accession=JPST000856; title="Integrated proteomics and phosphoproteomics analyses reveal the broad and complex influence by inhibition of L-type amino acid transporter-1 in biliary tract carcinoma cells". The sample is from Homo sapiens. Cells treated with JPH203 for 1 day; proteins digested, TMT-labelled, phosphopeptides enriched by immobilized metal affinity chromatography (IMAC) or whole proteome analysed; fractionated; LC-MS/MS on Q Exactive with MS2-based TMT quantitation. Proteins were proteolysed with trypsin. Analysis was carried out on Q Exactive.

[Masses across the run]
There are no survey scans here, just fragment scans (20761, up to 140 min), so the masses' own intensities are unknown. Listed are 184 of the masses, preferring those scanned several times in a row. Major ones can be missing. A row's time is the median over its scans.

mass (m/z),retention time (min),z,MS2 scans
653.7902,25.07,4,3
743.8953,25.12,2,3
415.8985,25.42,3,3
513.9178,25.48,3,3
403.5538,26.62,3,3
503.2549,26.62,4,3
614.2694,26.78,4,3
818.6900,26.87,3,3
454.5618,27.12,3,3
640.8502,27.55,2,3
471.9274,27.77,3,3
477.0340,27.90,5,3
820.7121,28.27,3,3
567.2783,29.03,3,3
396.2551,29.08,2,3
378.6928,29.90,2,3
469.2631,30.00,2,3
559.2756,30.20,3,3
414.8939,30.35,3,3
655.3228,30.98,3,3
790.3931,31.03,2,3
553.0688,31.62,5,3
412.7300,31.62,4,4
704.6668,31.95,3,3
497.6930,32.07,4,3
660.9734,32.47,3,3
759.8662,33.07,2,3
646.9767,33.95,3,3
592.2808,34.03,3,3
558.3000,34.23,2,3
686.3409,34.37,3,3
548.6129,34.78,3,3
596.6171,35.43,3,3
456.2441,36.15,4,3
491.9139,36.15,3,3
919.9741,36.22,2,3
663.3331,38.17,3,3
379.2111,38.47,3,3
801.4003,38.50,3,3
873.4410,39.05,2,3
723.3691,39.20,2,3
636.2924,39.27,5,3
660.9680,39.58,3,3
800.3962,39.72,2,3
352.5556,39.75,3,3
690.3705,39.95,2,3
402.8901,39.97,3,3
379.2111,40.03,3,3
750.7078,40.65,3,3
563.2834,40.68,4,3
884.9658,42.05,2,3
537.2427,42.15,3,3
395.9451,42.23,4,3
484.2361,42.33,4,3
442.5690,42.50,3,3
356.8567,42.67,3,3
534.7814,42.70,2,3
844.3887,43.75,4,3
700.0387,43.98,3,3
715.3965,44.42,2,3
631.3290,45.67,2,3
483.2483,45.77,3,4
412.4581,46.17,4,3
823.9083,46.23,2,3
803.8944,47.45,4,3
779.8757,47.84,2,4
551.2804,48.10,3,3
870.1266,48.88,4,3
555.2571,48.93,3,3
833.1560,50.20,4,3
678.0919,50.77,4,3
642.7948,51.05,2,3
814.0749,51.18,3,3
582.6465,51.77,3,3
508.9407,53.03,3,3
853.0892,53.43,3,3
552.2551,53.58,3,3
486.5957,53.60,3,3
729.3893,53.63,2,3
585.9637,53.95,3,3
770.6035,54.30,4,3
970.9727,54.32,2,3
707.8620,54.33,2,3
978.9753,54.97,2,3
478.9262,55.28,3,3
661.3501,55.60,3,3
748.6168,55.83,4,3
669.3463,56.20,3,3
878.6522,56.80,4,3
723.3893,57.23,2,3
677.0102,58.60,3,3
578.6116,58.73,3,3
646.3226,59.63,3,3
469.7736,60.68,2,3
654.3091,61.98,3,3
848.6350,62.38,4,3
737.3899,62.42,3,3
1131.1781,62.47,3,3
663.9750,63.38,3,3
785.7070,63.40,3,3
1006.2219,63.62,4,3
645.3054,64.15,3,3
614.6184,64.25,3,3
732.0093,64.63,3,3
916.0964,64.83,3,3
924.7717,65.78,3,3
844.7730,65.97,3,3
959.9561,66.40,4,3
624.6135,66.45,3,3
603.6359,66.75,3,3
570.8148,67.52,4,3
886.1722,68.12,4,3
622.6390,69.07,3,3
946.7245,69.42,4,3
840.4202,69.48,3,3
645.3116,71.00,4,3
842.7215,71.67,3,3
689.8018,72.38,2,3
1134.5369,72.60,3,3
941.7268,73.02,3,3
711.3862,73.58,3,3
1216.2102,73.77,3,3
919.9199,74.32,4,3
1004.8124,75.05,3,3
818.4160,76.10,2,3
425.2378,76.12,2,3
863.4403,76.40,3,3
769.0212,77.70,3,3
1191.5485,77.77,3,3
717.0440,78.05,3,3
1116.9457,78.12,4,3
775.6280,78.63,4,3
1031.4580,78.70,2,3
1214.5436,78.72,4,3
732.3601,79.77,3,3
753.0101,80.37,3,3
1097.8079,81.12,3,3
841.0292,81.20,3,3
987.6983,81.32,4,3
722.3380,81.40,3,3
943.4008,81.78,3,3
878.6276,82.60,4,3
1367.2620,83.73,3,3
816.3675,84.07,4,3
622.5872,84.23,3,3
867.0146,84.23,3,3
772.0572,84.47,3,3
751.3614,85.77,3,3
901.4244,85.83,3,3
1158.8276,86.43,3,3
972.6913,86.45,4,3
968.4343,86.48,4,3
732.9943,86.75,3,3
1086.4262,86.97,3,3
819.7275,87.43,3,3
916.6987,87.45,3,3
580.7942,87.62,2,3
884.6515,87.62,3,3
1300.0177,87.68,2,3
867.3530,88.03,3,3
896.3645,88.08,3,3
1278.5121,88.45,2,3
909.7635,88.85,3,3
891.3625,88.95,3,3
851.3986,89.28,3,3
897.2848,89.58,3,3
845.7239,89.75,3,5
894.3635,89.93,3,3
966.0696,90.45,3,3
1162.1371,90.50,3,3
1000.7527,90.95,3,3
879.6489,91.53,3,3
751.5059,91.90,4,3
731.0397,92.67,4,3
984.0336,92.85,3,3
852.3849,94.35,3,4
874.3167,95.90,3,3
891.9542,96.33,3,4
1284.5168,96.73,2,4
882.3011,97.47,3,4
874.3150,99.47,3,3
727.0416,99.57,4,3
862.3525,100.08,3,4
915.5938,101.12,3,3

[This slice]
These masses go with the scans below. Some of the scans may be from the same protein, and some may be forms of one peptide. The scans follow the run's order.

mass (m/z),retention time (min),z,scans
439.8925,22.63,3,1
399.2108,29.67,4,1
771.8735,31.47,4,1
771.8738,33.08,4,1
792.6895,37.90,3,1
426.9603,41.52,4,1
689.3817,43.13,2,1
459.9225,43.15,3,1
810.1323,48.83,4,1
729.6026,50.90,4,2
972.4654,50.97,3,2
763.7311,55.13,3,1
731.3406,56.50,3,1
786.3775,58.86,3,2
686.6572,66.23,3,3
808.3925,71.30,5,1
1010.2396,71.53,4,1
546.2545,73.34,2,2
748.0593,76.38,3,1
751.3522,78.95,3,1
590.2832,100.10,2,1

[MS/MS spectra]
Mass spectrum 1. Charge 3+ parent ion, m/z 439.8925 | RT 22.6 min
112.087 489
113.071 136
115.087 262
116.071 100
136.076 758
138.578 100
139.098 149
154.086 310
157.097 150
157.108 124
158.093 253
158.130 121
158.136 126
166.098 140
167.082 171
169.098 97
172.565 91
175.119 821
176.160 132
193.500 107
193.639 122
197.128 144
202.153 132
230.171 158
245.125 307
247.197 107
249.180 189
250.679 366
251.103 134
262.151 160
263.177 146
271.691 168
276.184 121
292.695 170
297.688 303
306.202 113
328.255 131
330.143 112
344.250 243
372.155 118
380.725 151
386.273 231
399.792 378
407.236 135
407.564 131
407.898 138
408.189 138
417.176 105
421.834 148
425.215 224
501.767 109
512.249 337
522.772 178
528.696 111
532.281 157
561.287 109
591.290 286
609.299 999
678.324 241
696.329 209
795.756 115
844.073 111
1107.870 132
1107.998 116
Likeliest peptide: (tmt)-RRS(ph)PSYSR
Est. probability: 99%
Other possibilities: none
Source protein: Cyclin-dependent kinase 13 (CDK13, Q14004) (or a close relative)
Fragment assignments: y1 +R (175.12), y2 +S (262.15), y3 +Y (425.22), y4 +S (512.25), y5 +P (609.30), b1 +(tmt)-R (386.27), b1²⁺ (193.64), b2²⁺ +R (271.69), y1-H2O (157.11), y1-NH3 (158.09), y2-NH3 (245.13), y3-NH3 (408.19), y5-H2O (591.29), y6-H3PO4 (678.32), b2-NH3²⁺ (263.18), b3-H3PO4²⁺ (306.20), parent-H3PO4³⁺ (407.24), int(SY) (251.10), Imm-R-NH3 (112.09), Imm-Y (136.08), whole tag (230.17)

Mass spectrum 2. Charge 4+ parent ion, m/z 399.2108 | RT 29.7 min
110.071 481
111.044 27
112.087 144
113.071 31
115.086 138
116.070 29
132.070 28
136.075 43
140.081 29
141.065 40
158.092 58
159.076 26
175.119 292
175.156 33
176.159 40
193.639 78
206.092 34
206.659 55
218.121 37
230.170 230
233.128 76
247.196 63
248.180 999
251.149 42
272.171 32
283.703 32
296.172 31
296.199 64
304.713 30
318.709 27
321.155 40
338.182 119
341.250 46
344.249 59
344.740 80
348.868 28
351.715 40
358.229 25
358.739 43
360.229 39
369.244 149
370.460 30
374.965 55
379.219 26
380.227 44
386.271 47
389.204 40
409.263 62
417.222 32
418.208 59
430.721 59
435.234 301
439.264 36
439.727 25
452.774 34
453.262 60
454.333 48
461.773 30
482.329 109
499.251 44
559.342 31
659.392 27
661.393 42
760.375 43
Likeliest peptide: (tmt)-RIHT(ph)GERPYR
Est. probability: 50%
Other possibilities: (tmt)-RLHT(ph)GERPYR [50%]
The I/L forms fit the peaks equally well.
Source protein: Zinc finger protein 408 (ZNF408, Q9H9D4) (or a close relative)
Fragment assignments, taking the likeliest candidate: y1 +R (175.12), y2 +Y (338.18), y3 +P (435.23), y3²⁺ (218.12), y4²⁺ +R (296.17), y6²⁺ +GE (389.20), b1 +(tmt)-R (386.27), b1²⁺ (193.64), b3²⁺ +IH (318.71), y1-NH3 (158.09), y2-NH3 (321.16), y3-H2O (417.22), y3-NH3 (418.21), y6-NH3 (760.38), y7-H3PO4²⁺ (430.72), y8-H3PO4²⁺ (499.25), b2-NH3 (482.33), b4-H3PO4²⁺ (360.23), b6-H3PO4²⁺ (453.26), Imm-H (110.07), Imm-R-NH3 (112.09), Imm-Y (136.08), whole tag (230.17)

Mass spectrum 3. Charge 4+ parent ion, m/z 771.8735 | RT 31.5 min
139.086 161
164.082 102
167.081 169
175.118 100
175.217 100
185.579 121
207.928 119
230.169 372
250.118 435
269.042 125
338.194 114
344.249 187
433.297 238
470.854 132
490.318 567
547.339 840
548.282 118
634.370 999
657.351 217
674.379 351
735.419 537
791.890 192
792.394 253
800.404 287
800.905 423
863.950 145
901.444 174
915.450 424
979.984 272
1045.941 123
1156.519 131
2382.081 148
Likeliest peptide: (tmt)-RSSNPPARSQSSDTEQQS(ph)PTSGGGK(tmt)
Est. probability: 85%
Other possibilities: none
Source protein: Eukaryotic translation initiation factor 4B (EIF4B, P23588)
Fragment assignments: y2 +GK(tmt) (433.30), y3 +G (490.32), y4 +G (547.34), y5 +S (634.37), y6 +T (735.42), b4 (674.38), b13²⁺ (800.40), b15²⁺ +TE (915.45), b4-NH3 (657.35), b13-NH3²⁺ (791.89), whole tag (230.17), b13-NH3²⁺+i (792.39), b13²⁺+i (800.91)

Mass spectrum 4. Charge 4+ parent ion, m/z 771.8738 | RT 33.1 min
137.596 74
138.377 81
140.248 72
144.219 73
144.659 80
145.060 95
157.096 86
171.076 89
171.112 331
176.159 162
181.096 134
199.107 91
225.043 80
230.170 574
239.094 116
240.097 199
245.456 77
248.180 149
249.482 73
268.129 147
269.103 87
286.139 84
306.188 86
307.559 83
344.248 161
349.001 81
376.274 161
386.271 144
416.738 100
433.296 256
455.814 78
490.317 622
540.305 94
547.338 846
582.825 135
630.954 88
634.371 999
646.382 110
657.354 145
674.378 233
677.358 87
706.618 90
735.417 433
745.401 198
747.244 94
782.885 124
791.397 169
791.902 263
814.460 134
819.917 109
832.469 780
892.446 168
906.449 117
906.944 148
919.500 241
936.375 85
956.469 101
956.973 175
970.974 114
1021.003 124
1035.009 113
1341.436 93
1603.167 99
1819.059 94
The same precursor as scan 3, but 2 min later. A modification may sit on another residue here, which would move the fragments between the two sites. Shared peaks include scan 3's b4, y2, y3, y4, y5 and y6.
Likeliest peptide: (tmt)-RSSNPPARS(ph)QSSDTEQQSPTSGGGK(tmt)
Est. probability: 80%
Other possibilities: (tmt)-RSSNPPARSQSS(ph)DTEQQSPTSGGGK(tmt) [10%]; (tmt)-RSSNPPARSQS(ph)SDTEQQSPTSGGGK(tmt) [5%]
The fragments leave the site open.
Source protein: Eukaryotic translation initiation factor 4B (EIF4B, P23588)
Fragment assignments, taking the likeliest candidate: y1 +K(tmt) (376.27), y2 +G (433.30), y3 +G (490.32), y4 +G (547.34), y5 +S (634.37), y6 +T (735.42), y7 +P (832.47), y7²⁺ (416.74), y8 +S (919.50), b1 +(tmt)-R (386.27), b4 +SSN (674.38), y7-H2O (814.46), b4-NH3 (657.35), b9-H3PO4²⁺ (582.83), b13-H3PO4²⁺ (791.40), b15-H3PO4²⁺ (906.45), a4 (646.38), int(SG) (145.06), int(PT-CO) (171.11), int(PT-H2O) (181.10), int(PT) (199.11), int(SPT-H2O) (268.13), int(SPT) (286.14), whole tag (230.17), b13-H3PO4²⁺+i (791.90), b15-H3PO4²⁺+i (906.94)

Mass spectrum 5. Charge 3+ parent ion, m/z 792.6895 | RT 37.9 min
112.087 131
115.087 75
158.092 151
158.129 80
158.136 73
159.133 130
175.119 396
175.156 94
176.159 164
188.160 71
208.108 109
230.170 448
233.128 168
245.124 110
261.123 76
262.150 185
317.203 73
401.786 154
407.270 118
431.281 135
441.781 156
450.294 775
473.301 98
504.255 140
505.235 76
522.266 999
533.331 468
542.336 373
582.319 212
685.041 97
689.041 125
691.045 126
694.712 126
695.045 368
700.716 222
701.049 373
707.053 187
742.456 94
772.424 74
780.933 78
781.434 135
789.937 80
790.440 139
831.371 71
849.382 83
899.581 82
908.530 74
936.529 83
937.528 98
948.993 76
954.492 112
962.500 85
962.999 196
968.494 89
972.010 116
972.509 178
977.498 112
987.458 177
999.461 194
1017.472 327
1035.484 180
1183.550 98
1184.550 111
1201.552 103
Likeliest peptide: (tmt)-SRK(tmt)S(ph)PS(ph)PAGGGSS(ph)PYSR
Est. probability: 80%
Other possibilities: (tmt)-SRK(tmt)S(ph)PS(ph)PAGGGS(ph)SPYSR [5%]
The fragments leave the site open.
Source protein: Cyclin-dependent kinase 13 (CDK13, Q14004)
Fragment assignments, taking the likeliest candidate: y1 +R (175.12), y2 +S (262.15), y4 +PY (522.27), b1 +(tmt)-S (317.20), b2 +R (473.30), y1-NH3 (158.09), y2-NH3 (245.12), y4-H2O (504.26), y4-NH3 (505.24), y9-H3PO4 (849.38), y11-H3PO4 (1017.47), b3-NH3²⁺ (407.27), b4-H3PO4 (899.58), b4-H3PO4²⁺ (450.29), b6-H3PO4²⁺ (582.32), Imm-R-NH3 (112.09), whole tag (230.17)

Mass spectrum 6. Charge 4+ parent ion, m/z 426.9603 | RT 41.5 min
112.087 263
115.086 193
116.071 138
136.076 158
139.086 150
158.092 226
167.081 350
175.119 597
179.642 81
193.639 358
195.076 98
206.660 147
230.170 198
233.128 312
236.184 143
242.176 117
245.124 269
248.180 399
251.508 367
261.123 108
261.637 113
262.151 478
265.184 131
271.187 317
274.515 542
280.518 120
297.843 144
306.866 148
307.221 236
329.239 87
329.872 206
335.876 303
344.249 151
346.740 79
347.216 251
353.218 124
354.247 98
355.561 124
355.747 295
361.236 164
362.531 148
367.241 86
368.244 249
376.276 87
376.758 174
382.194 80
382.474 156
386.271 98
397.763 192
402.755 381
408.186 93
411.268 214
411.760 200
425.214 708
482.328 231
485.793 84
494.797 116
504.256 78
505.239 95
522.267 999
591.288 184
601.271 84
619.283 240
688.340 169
Likeliest peptide: (tmt)-RLPRS(ph)PS(ph)PYSR
Est. probability: 99%
Other possibilities: none
Source protein: Cyclin-dependent kinase 13 (CDK13, Q14004)
Fragment assignments: y1 +R (175.12), y2 +S (262.15), y3 +Y (425.21), y4 +P (522.27), y4²⁺ (261.64), b1 +(tmt)-R (386.27), b1²⁺ (193.64), b4²⁺ +LPR (376.76), b4³⁺ (251.51), y1-NH3 (158.09), y2-NH3 (245.12), y3-NH3 (408.19), y4-H2O (504.26), y4-NH3 (505.24), y5-H3PO4 (591.29), y6-H3PO4 (688.34), b2-NH3 (482.33), b4-NH3²⁺ (368.24), b5-H3PO4²⁺ (411.27), int(PY-CO) (233.13), int(PY) (261.12), Imm-R-NH3 (112.09), Imm-Y (136.08), whole tag (230.17)

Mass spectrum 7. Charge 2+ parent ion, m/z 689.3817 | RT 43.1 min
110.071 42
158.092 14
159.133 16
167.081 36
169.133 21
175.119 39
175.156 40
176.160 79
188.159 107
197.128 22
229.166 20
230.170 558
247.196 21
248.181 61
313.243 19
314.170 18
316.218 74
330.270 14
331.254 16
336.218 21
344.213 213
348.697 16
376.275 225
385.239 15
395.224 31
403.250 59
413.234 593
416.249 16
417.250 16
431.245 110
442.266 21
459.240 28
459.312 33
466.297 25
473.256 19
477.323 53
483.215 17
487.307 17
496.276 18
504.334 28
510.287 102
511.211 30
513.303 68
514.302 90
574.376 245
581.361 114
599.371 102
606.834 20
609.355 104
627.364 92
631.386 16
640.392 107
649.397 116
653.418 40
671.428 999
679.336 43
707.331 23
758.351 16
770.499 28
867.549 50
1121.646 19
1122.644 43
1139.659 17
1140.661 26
Likeliest peptide: (tmt)-NS(ph)PVPPTK(tmt)
Est. probability: 99%
Other possibilities: none
Source protein: Isoform 2 of Acyl-CoA-binding domain-containing protein 4 (ACBD4, Q8NC06-2)
Fragment assignments: y1 +K(tmt) (376.28), y2 +T (477.32), y3 +P (574.38), y4 +P (671.43), y4²⁺ (336.22), y5 +V (770.50), y6 +P (867.55), b1 +(tmt)-N (344.21), b2 +S(ph) (511.21), b4 +PV (707.33), y2-H2O (459.31), y4-H2O (653.42), b2-H3PO4 (413.23), b3-H3PO4 (510.29), b4-H3PO4 (609.36), a1 (316.22), a2 (483.22), a4 (679.34), parent-H3PO4²⁺ (640.39), int(PV-CO) (169.13), int(PV) (197.13), whole tag (230.17)

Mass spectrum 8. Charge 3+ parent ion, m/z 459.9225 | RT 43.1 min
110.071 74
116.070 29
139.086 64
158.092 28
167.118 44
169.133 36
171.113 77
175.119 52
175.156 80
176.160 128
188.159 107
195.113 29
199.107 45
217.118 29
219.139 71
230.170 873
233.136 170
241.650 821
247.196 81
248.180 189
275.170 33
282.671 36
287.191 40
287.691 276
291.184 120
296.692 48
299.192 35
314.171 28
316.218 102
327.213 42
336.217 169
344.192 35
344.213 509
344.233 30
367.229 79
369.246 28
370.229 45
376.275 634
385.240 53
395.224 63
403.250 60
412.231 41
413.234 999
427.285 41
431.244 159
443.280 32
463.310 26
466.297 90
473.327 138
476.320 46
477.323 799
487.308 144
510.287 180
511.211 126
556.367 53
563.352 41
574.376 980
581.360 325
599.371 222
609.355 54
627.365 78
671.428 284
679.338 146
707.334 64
The same neutral mass as scan 7, in a different charge state and at about the same time. Recurring here: that scan's b1, b2, b4, y1, y2, y3, y4 and y4²⁺.
Likeliest peptide: (tmt)-NS(ph)PVPPTK(tmt)
Est. probability: 99%
Other possibilities: none
Source protein: Isoform 2 of Acyl-CoA-binding domain-containing protein 4 (ACBD4, Q8NC06-2)
Fragment assignments: y1 +K(tmt) (376.28), y2 +T (477.32), y3 +P (574.38), y3²⁺ (287.69), y4 +P (671.43), y4²⁺ (336.22), b1 +(tmt)-N (344.21), b2 +S(ph) (511.21), b4 +PV (707.33), y3-H2O (556.37), y4-H2O²⁺ (327.21), b2-H3PO4 (413.23), b3-H3PO4 (510.29), b4-H3PO4 (609.36), a1 (316.22), a4 (679.34), int(PP-CO) (167.12), int(PT-CO) (171.11), int(PP) (195.11), int(PT) (199.11), whole tag (230.17)

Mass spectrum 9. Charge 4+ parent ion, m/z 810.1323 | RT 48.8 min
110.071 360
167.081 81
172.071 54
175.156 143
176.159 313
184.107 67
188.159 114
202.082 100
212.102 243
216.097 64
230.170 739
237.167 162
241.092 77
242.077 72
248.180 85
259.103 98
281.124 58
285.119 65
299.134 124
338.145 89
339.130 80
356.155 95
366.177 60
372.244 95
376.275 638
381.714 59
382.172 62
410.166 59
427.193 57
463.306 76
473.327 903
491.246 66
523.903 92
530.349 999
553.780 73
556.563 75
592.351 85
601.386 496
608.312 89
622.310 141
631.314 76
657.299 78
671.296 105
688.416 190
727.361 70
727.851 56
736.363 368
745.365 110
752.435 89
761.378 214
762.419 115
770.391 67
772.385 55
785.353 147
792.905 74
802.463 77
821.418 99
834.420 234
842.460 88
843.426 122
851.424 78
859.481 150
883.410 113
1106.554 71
Likeliest peptide: (tmt)-S(ph)RSHT(ph)SEGAHLDITPNSGAAGNSAGPK(tmt)
Est. probability: 15%
Other possibilities: (tmt)-SRSHT(ph)S(ph)EGAHLDITPNSGAAGNSAGPK(tmt) [15%]; (tmt)-S(ph)RSHTS(ph)EGAHLDITPNSGAAGNSAGPK(tmt) [15%]; (tmt)-SRS(ph)HTS(ph)EGAHLDITPNSGAAGNSAGPK(tmt) [10%]
The fragments leave the site open.
Source protein: Protein NDRG1 (NDRG1, Q92597), if the peptide is right
Fragment assignments, taking the likeliest candidate: y1 +K(tmt) (376.28), y2 +P (473.33), y2²⁺ (237.17), y3 +G (530.35), y4 +A (601.39), y5 +S (688.42), y6 +N (802.46), y7 +G (859.48), b12³⁺ (556.56), y7-NH3 (842.46), b10-H3PO4²⁺ (671.30), b12-H3PO4²⁺ (785.35), int(GN) (172.07), int(PN-CO) (184.11), int(NS) (202.08), int(PN) (212.10), int(SGA) (216.10), int(NSG-H2O) (241.09), int(NSG) (259.10), int(PNS-H2O) (281.12), int(PNS) (299.13), int(PNSG) (356.16), int(HLD) (366.18), int(PNSGA) (427.19), Imm-H (110.07), whole tag (230.17)

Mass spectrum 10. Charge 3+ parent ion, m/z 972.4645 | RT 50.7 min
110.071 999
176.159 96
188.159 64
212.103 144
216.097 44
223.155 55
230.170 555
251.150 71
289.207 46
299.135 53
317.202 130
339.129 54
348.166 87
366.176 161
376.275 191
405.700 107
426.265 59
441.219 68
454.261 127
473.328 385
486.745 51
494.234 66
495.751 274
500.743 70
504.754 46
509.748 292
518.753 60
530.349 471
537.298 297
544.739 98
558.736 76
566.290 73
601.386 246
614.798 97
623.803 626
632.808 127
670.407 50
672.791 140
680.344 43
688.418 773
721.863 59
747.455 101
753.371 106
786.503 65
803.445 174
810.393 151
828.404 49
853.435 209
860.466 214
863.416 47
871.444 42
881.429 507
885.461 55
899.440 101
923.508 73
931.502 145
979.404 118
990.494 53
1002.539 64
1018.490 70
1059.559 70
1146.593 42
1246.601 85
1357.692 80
Likeliest peptide: (tmt)-SHTS(ph)EGAHLDITPNSGAAGN(deam)SAGPK(tmt)
Est. probability: 90%
Other possibilities: none
Source protein: Protein NDRG1 (NDRG1, Q92597)
Fragment assignments: y1 +K(tmt) (376.28), y2 +P (473.33), y3 +G (530.35), y4 +A (601.39), y5 +S (688.42), y6 +N(deam) (803.45), y7 +G (860.47), y8 +A (931.50), y9 +A (1002.54), y10 +G (1059.56), y11 +S (1146.59), y13 +PN (1357.69), b1 +(tmt)-S (317.20), b2 +H (454.26), b7 (979.40), b8²⁺ +H (558.74), b10²⁺ +LD (672.79), y5-H2O (670.41), b3-H2O (537.30), b5-H3PO4 (753.37), b6-H3PO4 (810.39), b6-H3PO4²⁺ (405.70), b7-H3PO4 (881.43), b7-H3PO4²⁺ (441.22), b8-H3PO4 (1018.49), b8-H3PO4²⁺ (509.75), b9-H3PO4²⁺ (566.29), b10-H3PO4 (1246.60), b10-H3PO4²⁺ (623.80), b11-H3PO4²⁺ (680.34), a1 (289.21), a2 (426.27), int(PN) (212.10), int(SGA) (216.10), int(HL-CO) (223.16), int(HL) (251.15), int(PNS) (299.14), int(HLD) (366.18), Imm-H (110.07), whole tag (230.17)

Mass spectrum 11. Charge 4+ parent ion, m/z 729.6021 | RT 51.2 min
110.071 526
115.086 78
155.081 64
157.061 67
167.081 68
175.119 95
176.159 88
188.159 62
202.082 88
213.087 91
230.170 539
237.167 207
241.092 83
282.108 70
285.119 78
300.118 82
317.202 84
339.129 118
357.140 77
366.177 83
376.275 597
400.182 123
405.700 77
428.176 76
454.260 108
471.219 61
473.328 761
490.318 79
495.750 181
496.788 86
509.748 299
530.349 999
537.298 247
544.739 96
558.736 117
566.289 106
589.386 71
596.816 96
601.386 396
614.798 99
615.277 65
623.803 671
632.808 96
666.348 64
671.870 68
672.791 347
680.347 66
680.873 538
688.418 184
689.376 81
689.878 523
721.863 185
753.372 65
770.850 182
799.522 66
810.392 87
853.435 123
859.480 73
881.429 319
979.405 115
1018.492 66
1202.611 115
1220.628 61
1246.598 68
Likeliest peptide: (tmt)-SHT(ph)SEGAHLDITPNSGAAGNSAGPK(tmt) via the M+1 peak
Est. probability: 50%
Other possibilities: (tmt)-SHTS(ph)EGAHLDITPN(deam)SGAAGNSAGPK(tmt) [25%]; (tmt)-SHTS(ph)EGAHLDITPNSGAAGNSAGPK(tmt) via the M+1 peak [20%]
Source protein: Protein NDRG1 (NDRG1, Q92597)
Fragment assignments, taking the likeliest candidate: y1 +K(tmt) (376.28), y2 +P (473.33), y2²⁺ (237.17), y3 +G (530.35), y4 +A (601.39), y5 +S (688.42), y7 +GN (859.48), b1 +(tmt)-S (317.20), b2 +H (454.26), b7 (979.41), b8²⁺ +H (558.74), b9²⁺ +L (615.28), b10²⁺ +D (672.79), b3-H3PO4 (537.30), b5-H3PO4 (753.37), b6-H3PO4 (810.39), b6-H3PO4²⁺ (405.70), b7-H3PO4 (881.43), b8-H3PO4 (1018.49), b8-H3PO4²⁺ (509.75), b9-H3PO4²⁺ (566.29), b10-H3PO4 (1246.60), b10-H3PO4²⁺ (623.80), b11-H3PO4²⁺ (680.35), b12-H2O²⁺ (770.85), int(GP) (155.08), int(NS) (202.08), int(HLD) (366.18), int(TPNS) (400.18), Imm-H (110.07), whole tag (230.17)

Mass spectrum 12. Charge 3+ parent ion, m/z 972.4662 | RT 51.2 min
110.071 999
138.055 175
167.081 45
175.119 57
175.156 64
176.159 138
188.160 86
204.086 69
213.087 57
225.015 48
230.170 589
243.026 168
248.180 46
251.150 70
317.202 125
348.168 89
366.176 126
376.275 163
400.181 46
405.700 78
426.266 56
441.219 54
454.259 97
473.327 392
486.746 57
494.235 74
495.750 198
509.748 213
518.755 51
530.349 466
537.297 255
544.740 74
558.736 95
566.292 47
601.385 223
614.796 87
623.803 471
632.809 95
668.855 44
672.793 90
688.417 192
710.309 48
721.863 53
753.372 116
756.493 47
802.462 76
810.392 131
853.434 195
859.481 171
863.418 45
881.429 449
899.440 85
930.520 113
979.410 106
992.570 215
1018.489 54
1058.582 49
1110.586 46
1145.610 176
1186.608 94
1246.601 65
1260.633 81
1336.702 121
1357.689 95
Likeliest peptide: (tmt)-SHT(ph)SEGAHLDITPNSGAAGNSAGPK(tmt) via the M+1 peak
Est. probability: 70%
Other possibilities: (tmt)-SHTS(ph)EGAHLDITPNSGAAGNSAGPK(tmt) via the M+1 peak [30%]
The fragments leave the site open.
Source protein: Protein NDRG1 (NDRG1, Q92597)
Fragment assignments, taking the likeliest candidate: y1 +K(tmt) (376.28), y2 +P (473.33), y3 +G (530.35), y4 +A (601.39), y5 +S (688.42), y6 +N (802.46), y7 +G (859.48), y8 +A (930.52), y10 +GA (1058.58), y11 +S (1145.61), b1 +(tmt)-S (317.20), b2 +H (454.26), b7 (979.41), b8²⁺ +H (558.74), b10²⁺ +LD (672.79), b3-H3PO4 (537.30), b5-H3PO4 (753.37), b6-H3PO4 (810.39), b6-H3PO4²⁺ (405.70), b7-H3PO4 (881.43), b7-H3PO4²⁺ (441.22), b8-H3PO4 (1018.49), b8-H3PO4²⁺ (509.75), b9-H3PO4²⁺ (566.29), b10-H3PO4 (1246.60), b10-H3PO4²⁺ (623.80), a2 (426.27), int(HL) (251.15), int(HLD) (366.18), int(TPNS) (400.18), Imm-H (110.07), whole tag (230.17)

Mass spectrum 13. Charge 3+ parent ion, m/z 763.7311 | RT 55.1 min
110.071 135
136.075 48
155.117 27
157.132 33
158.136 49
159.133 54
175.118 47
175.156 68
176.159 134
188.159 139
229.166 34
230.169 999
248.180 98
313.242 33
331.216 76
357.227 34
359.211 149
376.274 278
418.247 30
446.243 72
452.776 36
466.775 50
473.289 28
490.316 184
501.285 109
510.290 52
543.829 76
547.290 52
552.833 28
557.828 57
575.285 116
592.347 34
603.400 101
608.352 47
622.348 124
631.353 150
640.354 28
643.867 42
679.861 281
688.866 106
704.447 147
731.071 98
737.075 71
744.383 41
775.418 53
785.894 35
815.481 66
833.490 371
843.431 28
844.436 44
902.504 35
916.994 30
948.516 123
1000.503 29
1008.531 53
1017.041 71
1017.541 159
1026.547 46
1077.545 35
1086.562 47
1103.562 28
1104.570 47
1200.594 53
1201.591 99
Likeliest peptide: (tmt)-ESEK(tmt)S(ph)LENETLNK(tmt) via the M+1 peak
Est. probability: 80%
Other possibilities: (tmt)-ESEK(tmt)SLEN(deam)ET(ph)LNK(tmt) [15%]
Source protein: Eukaryotic translation initiation factor 4B (EIF4B, P23588)
Fragment assignments, taking the likeliest candidate: y1 +K(tmt) (376.27), y2 +N (490.32), y3 +L (603.40), y4 +T (704.45), y5 +E (833.49), b1 +(tmt)-E (359.21), b2 +S (446.24), b3 +E (575.29), b4²⁺ +K(tmt) (466.78), y2-NH3 (473.29), y5-H2O (815.48), b5-H3PO4²⁺ (501.29), b6-H3PO4²⁺ (557.83), b7-H3PO4²⁺ (622.35), a1 (331.22), a2 (418.25), a3 (547.29), whole tag (230.17)

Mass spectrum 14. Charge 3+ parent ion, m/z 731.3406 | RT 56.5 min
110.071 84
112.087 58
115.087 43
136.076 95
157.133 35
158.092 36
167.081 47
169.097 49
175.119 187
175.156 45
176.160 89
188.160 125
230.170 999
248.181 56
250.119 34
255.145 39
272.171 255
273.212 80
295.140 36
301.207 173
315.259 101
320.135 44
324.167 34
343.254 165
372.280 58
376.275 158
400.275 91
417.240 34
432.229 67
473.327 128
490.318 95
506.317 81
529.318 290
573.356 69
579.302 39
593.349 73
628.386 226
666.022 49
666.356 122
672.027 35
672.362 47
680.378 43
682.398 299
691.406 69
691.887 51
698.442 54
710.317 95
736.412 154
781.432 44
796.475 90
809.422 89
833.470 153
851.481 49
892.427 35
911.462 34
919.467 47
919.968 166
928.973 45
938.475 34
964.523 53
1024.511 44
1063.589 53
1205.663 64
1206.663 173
Likeliest peptide: (tmt)-LYSSEES(ph)RPYT(ph)NK(tmt)
Est. probability: 95%
Other possibilities: none
Source protein: Cyclin-dependent kinase 13 (CDK13, Q14004)
Fragment assignments: y1 +K(tmt) (376.28), y2 +N (490.32), b1 +(tmt)-L (343.25), b2 +Y (506.32), b3 +S (593.35), b4 +S (680.38), b5 +E (809.42), y3-H3PO4 (573.36), y4-H3PO4 (736.41), y5-H3PO4 (833.47), y5-H3PO4²⁺ (417.24), a1 (315.26), a5 (781.43), Imm-R-NH3 (112.09), Imm-Y (136.08), whole tag (230.17)

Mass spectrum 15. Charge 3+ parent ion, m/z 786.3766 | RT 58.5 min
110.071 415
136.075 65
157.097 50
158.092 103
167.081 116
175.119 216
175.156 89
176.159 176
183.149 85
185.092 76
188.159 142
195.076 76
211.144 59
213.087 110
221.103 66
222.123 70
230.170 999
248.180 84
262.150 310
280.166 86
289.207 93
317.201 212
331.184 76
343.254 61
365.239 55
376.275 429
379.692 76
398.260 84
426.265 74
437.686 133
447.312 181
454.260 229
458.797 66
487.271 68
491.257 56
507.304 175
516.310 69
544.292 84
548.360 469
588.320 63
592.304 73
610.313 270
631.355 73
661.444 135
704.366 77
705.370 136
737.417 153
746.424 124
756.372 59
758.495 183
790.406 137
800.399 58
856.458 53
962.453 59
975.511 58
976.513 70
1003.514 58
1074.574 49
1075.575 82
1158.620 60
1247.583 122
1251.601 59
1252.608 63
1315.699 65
Likeliest peptide: (tmt)-SHSS(ph)PS(ph)LNPDTSPITAK(tmt)
Est. probability: 65%
Other possibilities: (tmt)-SHS(ph)SPS(ph)LNPDTSPITAK(tmt) [25%]
The fragments leave the site open.
Source protein: PH and SEC7 domain-containing protein 3 (PSD3, Q9NYI0)
Fragment assignments, taking the likeliest candidate: y1 +K(tmt) (376.28), y2 +A (447.31), y3 +T (548.36), y4 +I (661.44), y5 +P (758.50), b1 +(tmt)-S (317.20), b2 +H (454.26), b4-H3PO4 (610.31), b6-H3PO4²⁺ (437.69), a1 (289.21), a2 (426.27), Imm-H (110.07), whole tag (230.17)

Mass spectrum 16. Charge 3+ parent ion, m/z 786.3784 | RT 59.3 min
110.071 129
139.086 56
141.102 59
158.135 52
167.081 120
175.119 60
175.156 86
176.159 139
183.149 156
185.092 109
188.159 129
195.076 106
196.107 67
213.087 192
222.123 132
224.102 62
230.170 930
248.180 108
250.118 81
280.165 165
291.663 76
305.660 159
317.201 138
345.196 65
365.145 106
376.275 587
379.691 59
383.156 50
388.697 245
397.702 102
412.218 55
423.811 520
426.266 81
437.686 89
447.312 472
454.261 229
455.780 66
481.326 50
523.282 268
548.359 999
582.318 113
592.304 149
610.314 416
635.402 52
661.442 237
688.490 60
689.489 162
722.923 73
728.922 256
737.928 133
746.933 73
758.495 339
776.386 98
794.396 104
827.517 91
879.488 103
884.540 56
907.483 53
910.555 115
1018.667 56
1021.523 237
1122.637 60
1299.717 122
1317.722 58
Likeliest peptide: (tmt)-SHSS(ph)PSLNPDTS(ph)PITAK(tmt)
Est. probability: 45%
Other possibilities: (tmt)-SHS(ph)SPSLNPDTS(ph)PITAK(tmt) [45%]
The fragments leave the site open.
Source protein: PH and SEC7 domain-containing protein 3 (PSD3, Q9NYI0)
Fragment assignments, taking the likeliest candidate: y1 +K(tmt) (376.28), y2 +A (447.31), y3 +T (548.36), y4 +I (661.44), y5 +P (758.50), b1 +(tmt)-S (317.20), b2 +H (454.26), y6-H3PO4 (827.52), b3-H2O (523.28), b4-H3PO4 (610.31), b4-H3PO4²⁺ (305.66), b6-H3PO4 (794.40), b6-H3PO4²⁺ (397.70), b6-H2O²⁺ (437.69), b7-H3PO4 (907.48), b8-H3PO4 (1021.52), a2 (426.27), int(PS-H2O) (167.08), int(PS) (185.09), int(PD) (213.09), int(PSLN) (412.22), Imm-H (110.07), whole tag (230.17)

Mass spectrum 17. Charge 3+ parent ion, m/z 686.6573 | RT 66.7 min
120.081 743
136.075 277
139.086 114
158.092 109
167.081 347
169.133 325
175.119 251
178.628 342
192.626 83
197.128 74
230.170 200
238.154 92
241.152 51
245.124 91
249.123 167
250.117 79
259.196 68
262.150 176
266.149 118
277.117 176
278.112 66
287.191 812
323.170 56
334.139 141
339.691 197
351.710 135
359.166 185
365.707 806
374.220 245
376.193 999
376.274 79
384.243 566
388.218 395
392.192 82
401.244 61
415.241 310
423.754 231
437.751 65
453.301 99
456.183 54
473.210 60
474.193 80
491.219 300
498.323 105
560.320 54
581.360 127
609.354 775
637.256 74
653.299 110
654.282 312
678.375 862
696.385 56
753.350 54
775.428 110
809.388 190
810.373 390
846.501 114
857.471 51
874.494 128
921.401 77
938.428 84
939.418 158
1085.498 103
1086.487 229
Likeliest peptide: (tmt)-GPPQS(ph)PVFEGVYNNSR via the M+1 peak
Est. probability: 90%
Other possibilities: none
Source protein: Ataxin-2-like protein (ATXN2L, Q8WWM7)
Fragment assignments: y1 +R (175.12), y2 +S (262.15), y3 +N (376.19), y5 +YN (653.30), y7 +GV (809.39), y8 +E (938.43), y9 +F (1085.50), b1 +(tmt)-G (287.19), b2 +P (384.24), b4 +PQ (609.35), y1-NH3 (158.09), y2-NH3 (245.12), y3-NH3 (359.17), y4-NH3 (473.21), y8-NH3 (921.40), b5-H3PO4 (678.38), b6-H3PO4 (775.43), b7-H3PO4 (874.49), a1 (259.20), a3 (453.30), a4 (581.36), int(PV-CO) (169.13), int(PV) (197.13), int(FE-CO) (249.12), int(YN-CO) (250.12), int(FE) (277.12), int(YN) (278.11), int(PPQ) (323.17), int(FEG) (334.14), Imm-F (120.08), Imm-Y (136.08), whole tag (230.17)

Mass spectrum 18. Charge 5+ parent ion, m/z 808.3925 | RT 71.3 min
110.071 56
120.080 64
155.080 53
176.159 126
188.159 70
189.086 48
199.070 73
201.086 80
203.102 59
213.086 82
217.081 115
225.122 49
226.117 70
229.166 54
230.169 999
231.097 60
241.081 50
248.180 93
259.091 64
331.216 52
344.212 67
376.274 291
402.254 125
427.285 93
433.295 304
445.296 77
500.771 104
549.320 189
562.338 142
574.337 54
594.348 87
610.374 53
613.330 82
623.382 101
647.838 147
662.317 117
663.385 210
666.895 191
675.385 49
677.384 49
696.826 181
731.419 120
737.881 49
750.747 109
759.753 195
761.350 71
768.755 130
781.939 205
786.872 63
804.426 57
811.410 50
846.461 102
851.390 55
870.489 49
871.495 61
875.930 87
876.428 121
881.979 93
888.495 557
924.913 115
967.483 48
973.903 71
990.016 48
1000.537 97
Likeliest peptide: (tmt)-TAFPRS(ph)EPQS(ph)PTEELSEAETESK(tmt)PQTEGK(tmt)
Est. probability: 98%
Other possibilities: none
Source protein: Sorting nexin-19 (SNX19, Q92543)
Fragment assignments: y1 +K(tmt) (376.27), y2 +G (433.30), y3 +E (562.34), y4 +T (663.39), y6 +PQ (888.50), y7²⁺ +K(tmt) (623.38), y8²⁺ +S (666.90), y9²⁺ +E (731.42), y10²⁺ +T (781.94), y11²⁺ +E (846.46), y12²⁺ +A (881.98), y14²⁺ +SE (990.02), b1 +(tmt)-T (331.22), b2 +A (402.25), b3 +F (549.32), b9²⁺ (662.32), b14²⁺ (973.90), y6-H2O (870.49), b6-H3PO4 (871.50), b7-H3PO4 (1000.54), b7-H3PO4²⁺ (500.77), b9-H3PO4²⁺ (613.33), b10-H3PO4²⁺ (696.83), b14-H3PO4²⁺ (924.91), int(SE-CO) (189.09), int(SE-H2O) (199.07), int(EA) (201.09), int(TE-CO) (203.10), int(TE-H2O) (213.09), int(SE) (217.08), int(PQ) (226.12), int(TE) (231.10), int(EE-H2O) (241.08), int(EE) (259.09), int(SK(tmt)-H2O) (427.29), int(SK(tmt)) (445.30), int(ESK(tmt)) (574.34), int(TESK(tmt)) (675.39), Imm-F (120.08), whole tag (230.17)

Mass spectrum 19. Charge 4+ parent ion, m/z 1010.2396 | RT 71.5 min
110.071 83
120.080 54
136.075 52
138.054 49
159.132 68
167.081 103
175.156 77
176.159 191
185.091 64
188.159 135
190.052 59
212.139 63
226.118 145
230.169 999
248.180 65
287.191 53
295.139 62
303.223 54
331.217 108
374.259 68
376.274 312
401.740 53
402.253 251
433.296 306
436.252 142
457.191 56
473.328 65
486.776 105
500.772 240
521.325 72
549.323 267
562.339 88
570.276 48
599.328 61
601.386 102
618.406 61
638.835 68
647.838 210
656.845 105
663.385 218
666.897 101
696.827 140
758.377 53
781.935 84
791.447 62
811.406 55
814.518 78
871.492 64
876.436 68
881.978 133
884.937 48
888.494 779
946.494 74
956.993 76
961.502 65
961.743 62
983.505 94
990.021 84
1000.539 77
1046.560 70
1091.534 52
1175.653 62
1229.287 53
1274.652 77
Same neutral mass as scan 18, at another charge and at about the same time. The peaks in common include that scan's y2, y3, y4, y6, y8²⁺, y10²⁺, y12²⁺ and y14²⁺.
Likeliest peptide: (tmt)-TAFPRS(ph)EPQS(ph)PTEELSEAETESK(tmt)PQTEGK(tmt)
Est. probability: 95%
Other possibilities: none
Source protein: Sorting nexin-19 (SNX19, Q92543)
Fragment assignments: y1 +K(tmt) (376.27), y2 +G (433.30), y3 +E (562.34), y4 +T (663.39), y5 +Q (791.45), y6 +P (888.49), y8²⁺ +SK(tmt) (666.90), y10²⁺ +TE (781.94), y12²⁺ +AE (881.98), y13²⁺ +E (946.49), y14²⁺ +S (990.02), y15²⁺ +L (1046.56), y19²⁺ (1274.65), b1 +(tmt)-T (331.22), b2 +A (402.25), b3 +F (549.32), b5²⁺ +PR (401.74), b6-H3PO4 (871.49), b6-H3PO4²⁺ (436.25), b7-H3PO4 (1000.54), b7-H3PO4²⁺ (500.77), b10-H3PO4²⁺ (696.83), a1 (303.22), a2 (374.26), a3 (521.33), int(PQ) (226.12), int(PTEE) (457.19), int(PTEEL) (570.28), Imm-F (120.08), whole tag (230.17)

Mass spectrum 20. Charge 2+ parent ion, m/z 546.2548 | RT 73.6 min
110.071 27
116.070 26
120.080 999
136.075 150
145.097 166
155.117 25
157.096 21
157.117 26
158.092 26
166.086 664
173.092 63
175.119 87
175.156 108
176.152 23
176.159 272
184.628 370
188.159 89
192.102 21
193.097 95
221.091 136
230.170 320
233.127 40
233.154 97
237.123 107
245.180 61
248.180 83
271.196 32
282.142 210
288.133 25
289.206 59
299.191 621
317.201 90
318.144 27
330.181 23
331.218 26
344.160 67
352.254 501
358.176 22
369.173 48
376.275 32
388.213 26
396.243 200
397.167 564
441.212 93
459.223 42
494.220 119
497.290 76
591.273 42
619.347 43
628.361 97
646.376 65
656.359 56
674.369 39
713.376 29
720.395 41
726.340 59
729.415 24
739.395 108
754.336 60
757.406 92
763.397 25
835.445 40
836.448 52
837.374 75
Likeliest peptide: (tmt)-S(ph)PPYTAF
Est. probability: 99%
Other possibilities: none
Source protein: Eukaryotic translation initiation factor 4B (EIF4B, P23588)
Fragment assignments: y1 +F (166.09), y2 +A (237.12), b1 +(tmt)-S(ph) (397.17), b2 +P (494.22), b3 +P (591.27), b4 +Y (754.34), b2-H3PO4 (396.24), b4-H3PO4 (656.36), b5-H3PO4 (757.41), b5-H2O (837.37), a1 (369.17), a4 (726.34), int(PPY) (358.18), int(PPYT) (459.22), Imm-F (120.08), Imm-Y (136.08), whole tag (230.17)

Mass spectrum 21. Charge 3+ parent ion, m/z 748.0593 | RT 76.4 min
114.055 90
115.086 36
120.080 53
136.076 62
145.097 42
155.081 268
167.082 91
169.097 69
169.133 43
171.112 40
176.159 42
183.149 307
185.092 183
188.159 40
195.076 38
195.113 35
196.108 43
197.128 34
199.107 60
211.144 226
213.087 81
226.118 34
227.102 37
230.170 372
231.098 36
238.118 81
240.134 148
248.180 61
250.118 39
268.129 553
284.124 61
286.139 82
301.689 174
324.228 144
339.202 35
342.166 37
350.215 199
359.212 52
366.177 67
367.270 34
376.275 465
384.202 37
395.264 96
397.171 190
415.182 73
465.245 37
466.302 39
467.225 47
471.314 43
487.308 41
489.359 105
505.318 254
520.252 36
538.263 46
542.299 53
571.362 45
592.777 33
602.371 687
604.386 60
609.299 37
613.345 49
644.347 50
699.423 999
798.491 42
Likeliest peptide: (ac)-AATEPILAATGS(ph)PAAVPPEK(tmt)
Est. probability: 80%
Other possibilities: (ac)-AATEPILAAT(ph)GSPAAVPPEK(tmt) [10%]
The fragments leave the site open.
Source protein: SCAN domain-containing protein 1 (SCAND1, P57086)
Fragment assignments, taking the likeliest candidate: y1 +K(tmt) (376.28), y2 +E (505.32), y3 +P (602.37), y3²⁺ (301.69), y4 +P (699.42), y4²⁺ (350.22), y5 +V (798.49), b1 +(ac)-A (114.06), b2 +A (185.09), b3 +T (286.14), b4 +E (415.18), y2-H2O (487.31), b2-H2O (167.08), b3-H2O (268.13), b4-H2O (397.17), int(PA) (169.10), int(VP-CO) (169.13), int(AV) (171.11), int(PI-CO) (183.15), int(PP) (195.11), int(VP) (197.13), int(EP-CO) (199.11), int(PI) (211.14), int(TE-H2O) (213.09), int(EP) (227.10), int(TE) (231.10), int(PAA) (240.13), int(PIL) (324.23), int(PAAV) (339.20), int(PILA) (395.26), int(PILAA) (466.30), whole tag (230.17)

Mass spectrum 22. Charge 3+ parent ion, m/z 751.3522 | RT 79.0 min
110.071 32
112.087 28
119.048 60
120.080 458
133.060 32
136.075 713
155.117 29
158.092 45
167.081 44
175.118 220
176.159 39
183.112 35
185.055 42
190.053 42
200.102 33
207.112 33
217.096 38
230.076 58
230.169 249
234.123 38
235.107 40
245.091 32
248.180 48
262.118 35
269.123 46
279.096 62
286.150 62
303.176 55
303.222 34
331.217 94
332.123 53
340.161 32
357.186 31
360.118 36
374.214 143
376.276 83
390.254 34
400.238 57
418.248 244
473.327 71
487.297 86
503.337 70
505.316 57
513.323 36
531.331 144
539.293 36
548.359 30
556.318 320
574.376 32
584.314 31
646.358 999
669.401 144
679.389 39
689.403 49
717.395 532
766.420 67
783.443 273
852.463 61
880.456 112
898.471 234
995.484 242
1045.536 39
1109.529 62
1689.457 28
Likeliest peptide: (tmt)-TSIDAYDNFDNIS(ph)LAQR
Est. probability: 99%
Other possibilities: none
Source protein: Clathrin heavy chain 1 (CLTC, Q00610)
Fragment assignments: y1 +R (175.12), y2 +Q (303.18), y3 +A (374.21), y4 +L (487.30), b1 +(tmt)-T (331.22), b2 +S (418.25), b3 +I (531.33), b4 +D (646.36), b5 +A (717.40), b6 +Y (880.46), b7 +D (995.48), b8 +N (1109.53), y1-NH3 (158.09), y2-NH3 (286.15), y3-NH3 (357.19), y5-H3PO4 (556.32), y6-H3PO4 (669.40), y7-H3PO4 (783.44), y8-H3PO4 (898.47), y9-H3PO4 (1045.54), b2-H2O (400.24), b3-H2O (513.32), a1 (303.22), a2 (390.25), a3 (503.34), a5 (689.40), a6 (852.46), int(AQ) (200.10), int(AY-CO) (207.11), int(DN) (230.08), int(NF-CO) (234.12), int(AY) (235.11), int(NF) (262.12), int(YD) (279.10), Imm-R-NH3 (112.09), Imm-F (120.08), Imm-Y (136.08), whole tag (230.17)

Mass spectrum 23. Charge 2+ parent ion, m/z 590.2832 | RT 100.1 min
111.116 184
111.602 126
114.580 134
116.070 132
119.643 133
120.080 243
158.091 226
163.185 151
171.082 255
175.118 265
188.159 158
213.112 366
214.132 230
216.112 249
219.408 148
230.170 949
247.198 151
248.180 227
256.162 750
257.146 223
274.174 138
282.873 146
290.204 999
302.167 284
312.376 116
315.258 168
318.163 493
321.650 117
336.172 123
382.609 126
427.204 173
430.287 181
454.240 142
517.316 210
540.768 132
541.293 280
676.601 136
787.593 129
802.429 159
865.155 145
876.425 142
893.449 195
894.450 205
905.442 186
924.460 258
Likeliest peptide: no peptide assigned

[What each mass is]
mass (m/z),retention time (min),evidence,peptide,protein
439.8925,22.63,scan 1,(tmt)-RRS(ph)PSYSR,CDK13 (or a close relative)
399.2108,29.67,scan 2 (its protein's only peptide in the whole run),(tmt)-RIHT(ph)GERPYR (I or L uncertain),ZNF408 (or a close relative) (rests on one peptide)
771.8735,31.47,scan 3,(tmt)-RSSNPPARSQSSDTEQQS(ph)PTSGGGK(tmt),EIF4B
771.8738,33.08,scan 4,(tmt)-RSSNPPARS(ph)QSSDTEQQSPTSGGGK(tmt) (site uncertain),EIF4B
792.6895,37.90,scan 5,(tmt)-SRK(tmt)S(ph)PS(ph)PAGGGSS(ph)PYSR (site uncertain),CDK13
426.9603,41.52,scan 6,(tmt)-RLPRS(ph)PS(ph)PYSR,CDK13
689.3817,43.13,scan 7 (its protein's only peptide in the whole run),(tmt)-NS(ph)PVPPTK(tmt),ACBD4 (rests on one peptide)
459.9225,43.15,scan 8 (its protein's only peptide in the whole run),(tmt)-NS(ph)PVPPTK(tmt),ACBD4 (rests on one peptide)
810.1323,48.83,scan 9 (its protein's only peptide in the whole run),(tmt)-S(ph)RSHT(ph)SEGAHLDITPNSGAAGNSAGPK(tmt) (only a guess),"NDRG1, if the peptide is right (rests on one peptide)"
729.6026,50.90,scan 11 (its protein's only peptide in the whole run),(tmt)-SHT(ph)SEGAHLDITPNSGAAGNSAGPK(tmt) via the M+1 peak (modification uncertain),NDRG1 (rests on one peptide)
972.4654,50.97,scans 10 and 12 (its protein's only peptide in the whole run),(tmt)-SHTS(ph)EGAHLDITPNSGAAGN(deam)SAGPK(tmt),NDRG1 (rests on one peptide)
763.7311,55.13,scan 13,(tmt)-ESEK(tmt)S(ph)LENETLNK(tmt) via the M+1 peak (modification uncertain),EIF4B
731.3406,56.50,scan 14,(tmt)-LYSSEES(ph)RPYT(ph)NK(tmt),CDK13
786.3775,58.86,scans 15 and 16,(tmt)-SHSS(ph)PS(ph)LNPDTSPITAK(tmt) (site uncertain),PSD3
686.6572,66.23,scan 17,(tmt)-GPPQS(ph)PVFEGVYNNSR via the M+1 peak,ATXN2L
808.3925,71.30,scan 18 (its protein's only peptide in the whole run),(tmt)-TAFPRS(ph)EPQS(ph)PTEELSEAETESK(tmt)PQTEGK(tmt),SNX19 (rests on one peptide)
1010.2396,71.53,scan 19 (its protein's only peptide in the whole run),(tmt)-TAFPRS(ph)EPQS(ph)PTEELSEAETESK(tmt)PQTEGK(tmt),SNX19 (rests on one peptide)
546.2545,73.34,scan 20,(tmt)-S(ph)PPYTAF,EIF4B
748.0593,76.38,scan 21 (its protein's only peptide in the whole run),(ac)-AATEPILAATGS(ph)PAAVPPEK(tmt) (site uncertain),SCAND1 (rests on one peptide)
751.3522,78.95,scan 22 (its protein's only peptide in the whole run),(tmt)-TSIDAYDNFDNIS(ph)LAQR,CLTC (rests on one peptide)
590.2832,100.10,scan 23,unknown,-

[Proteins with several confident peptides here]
- Scans 1, 5, 6 and 14: 4 peptides of Cyclin-dependent kinase 13 (CDK13, Q14004). These scans cover residues 337-372 and 861-873 of its 1512 residues. 1 of the peptides could also come from a close relative.
- Scans 3, 4, 13 and 20: 3 peptides of Eukaryotic translation initiation factor 4B (EIF4B, P23588). These scans cover residues 93-99, 441-453 and 487-511 of its 611 residues.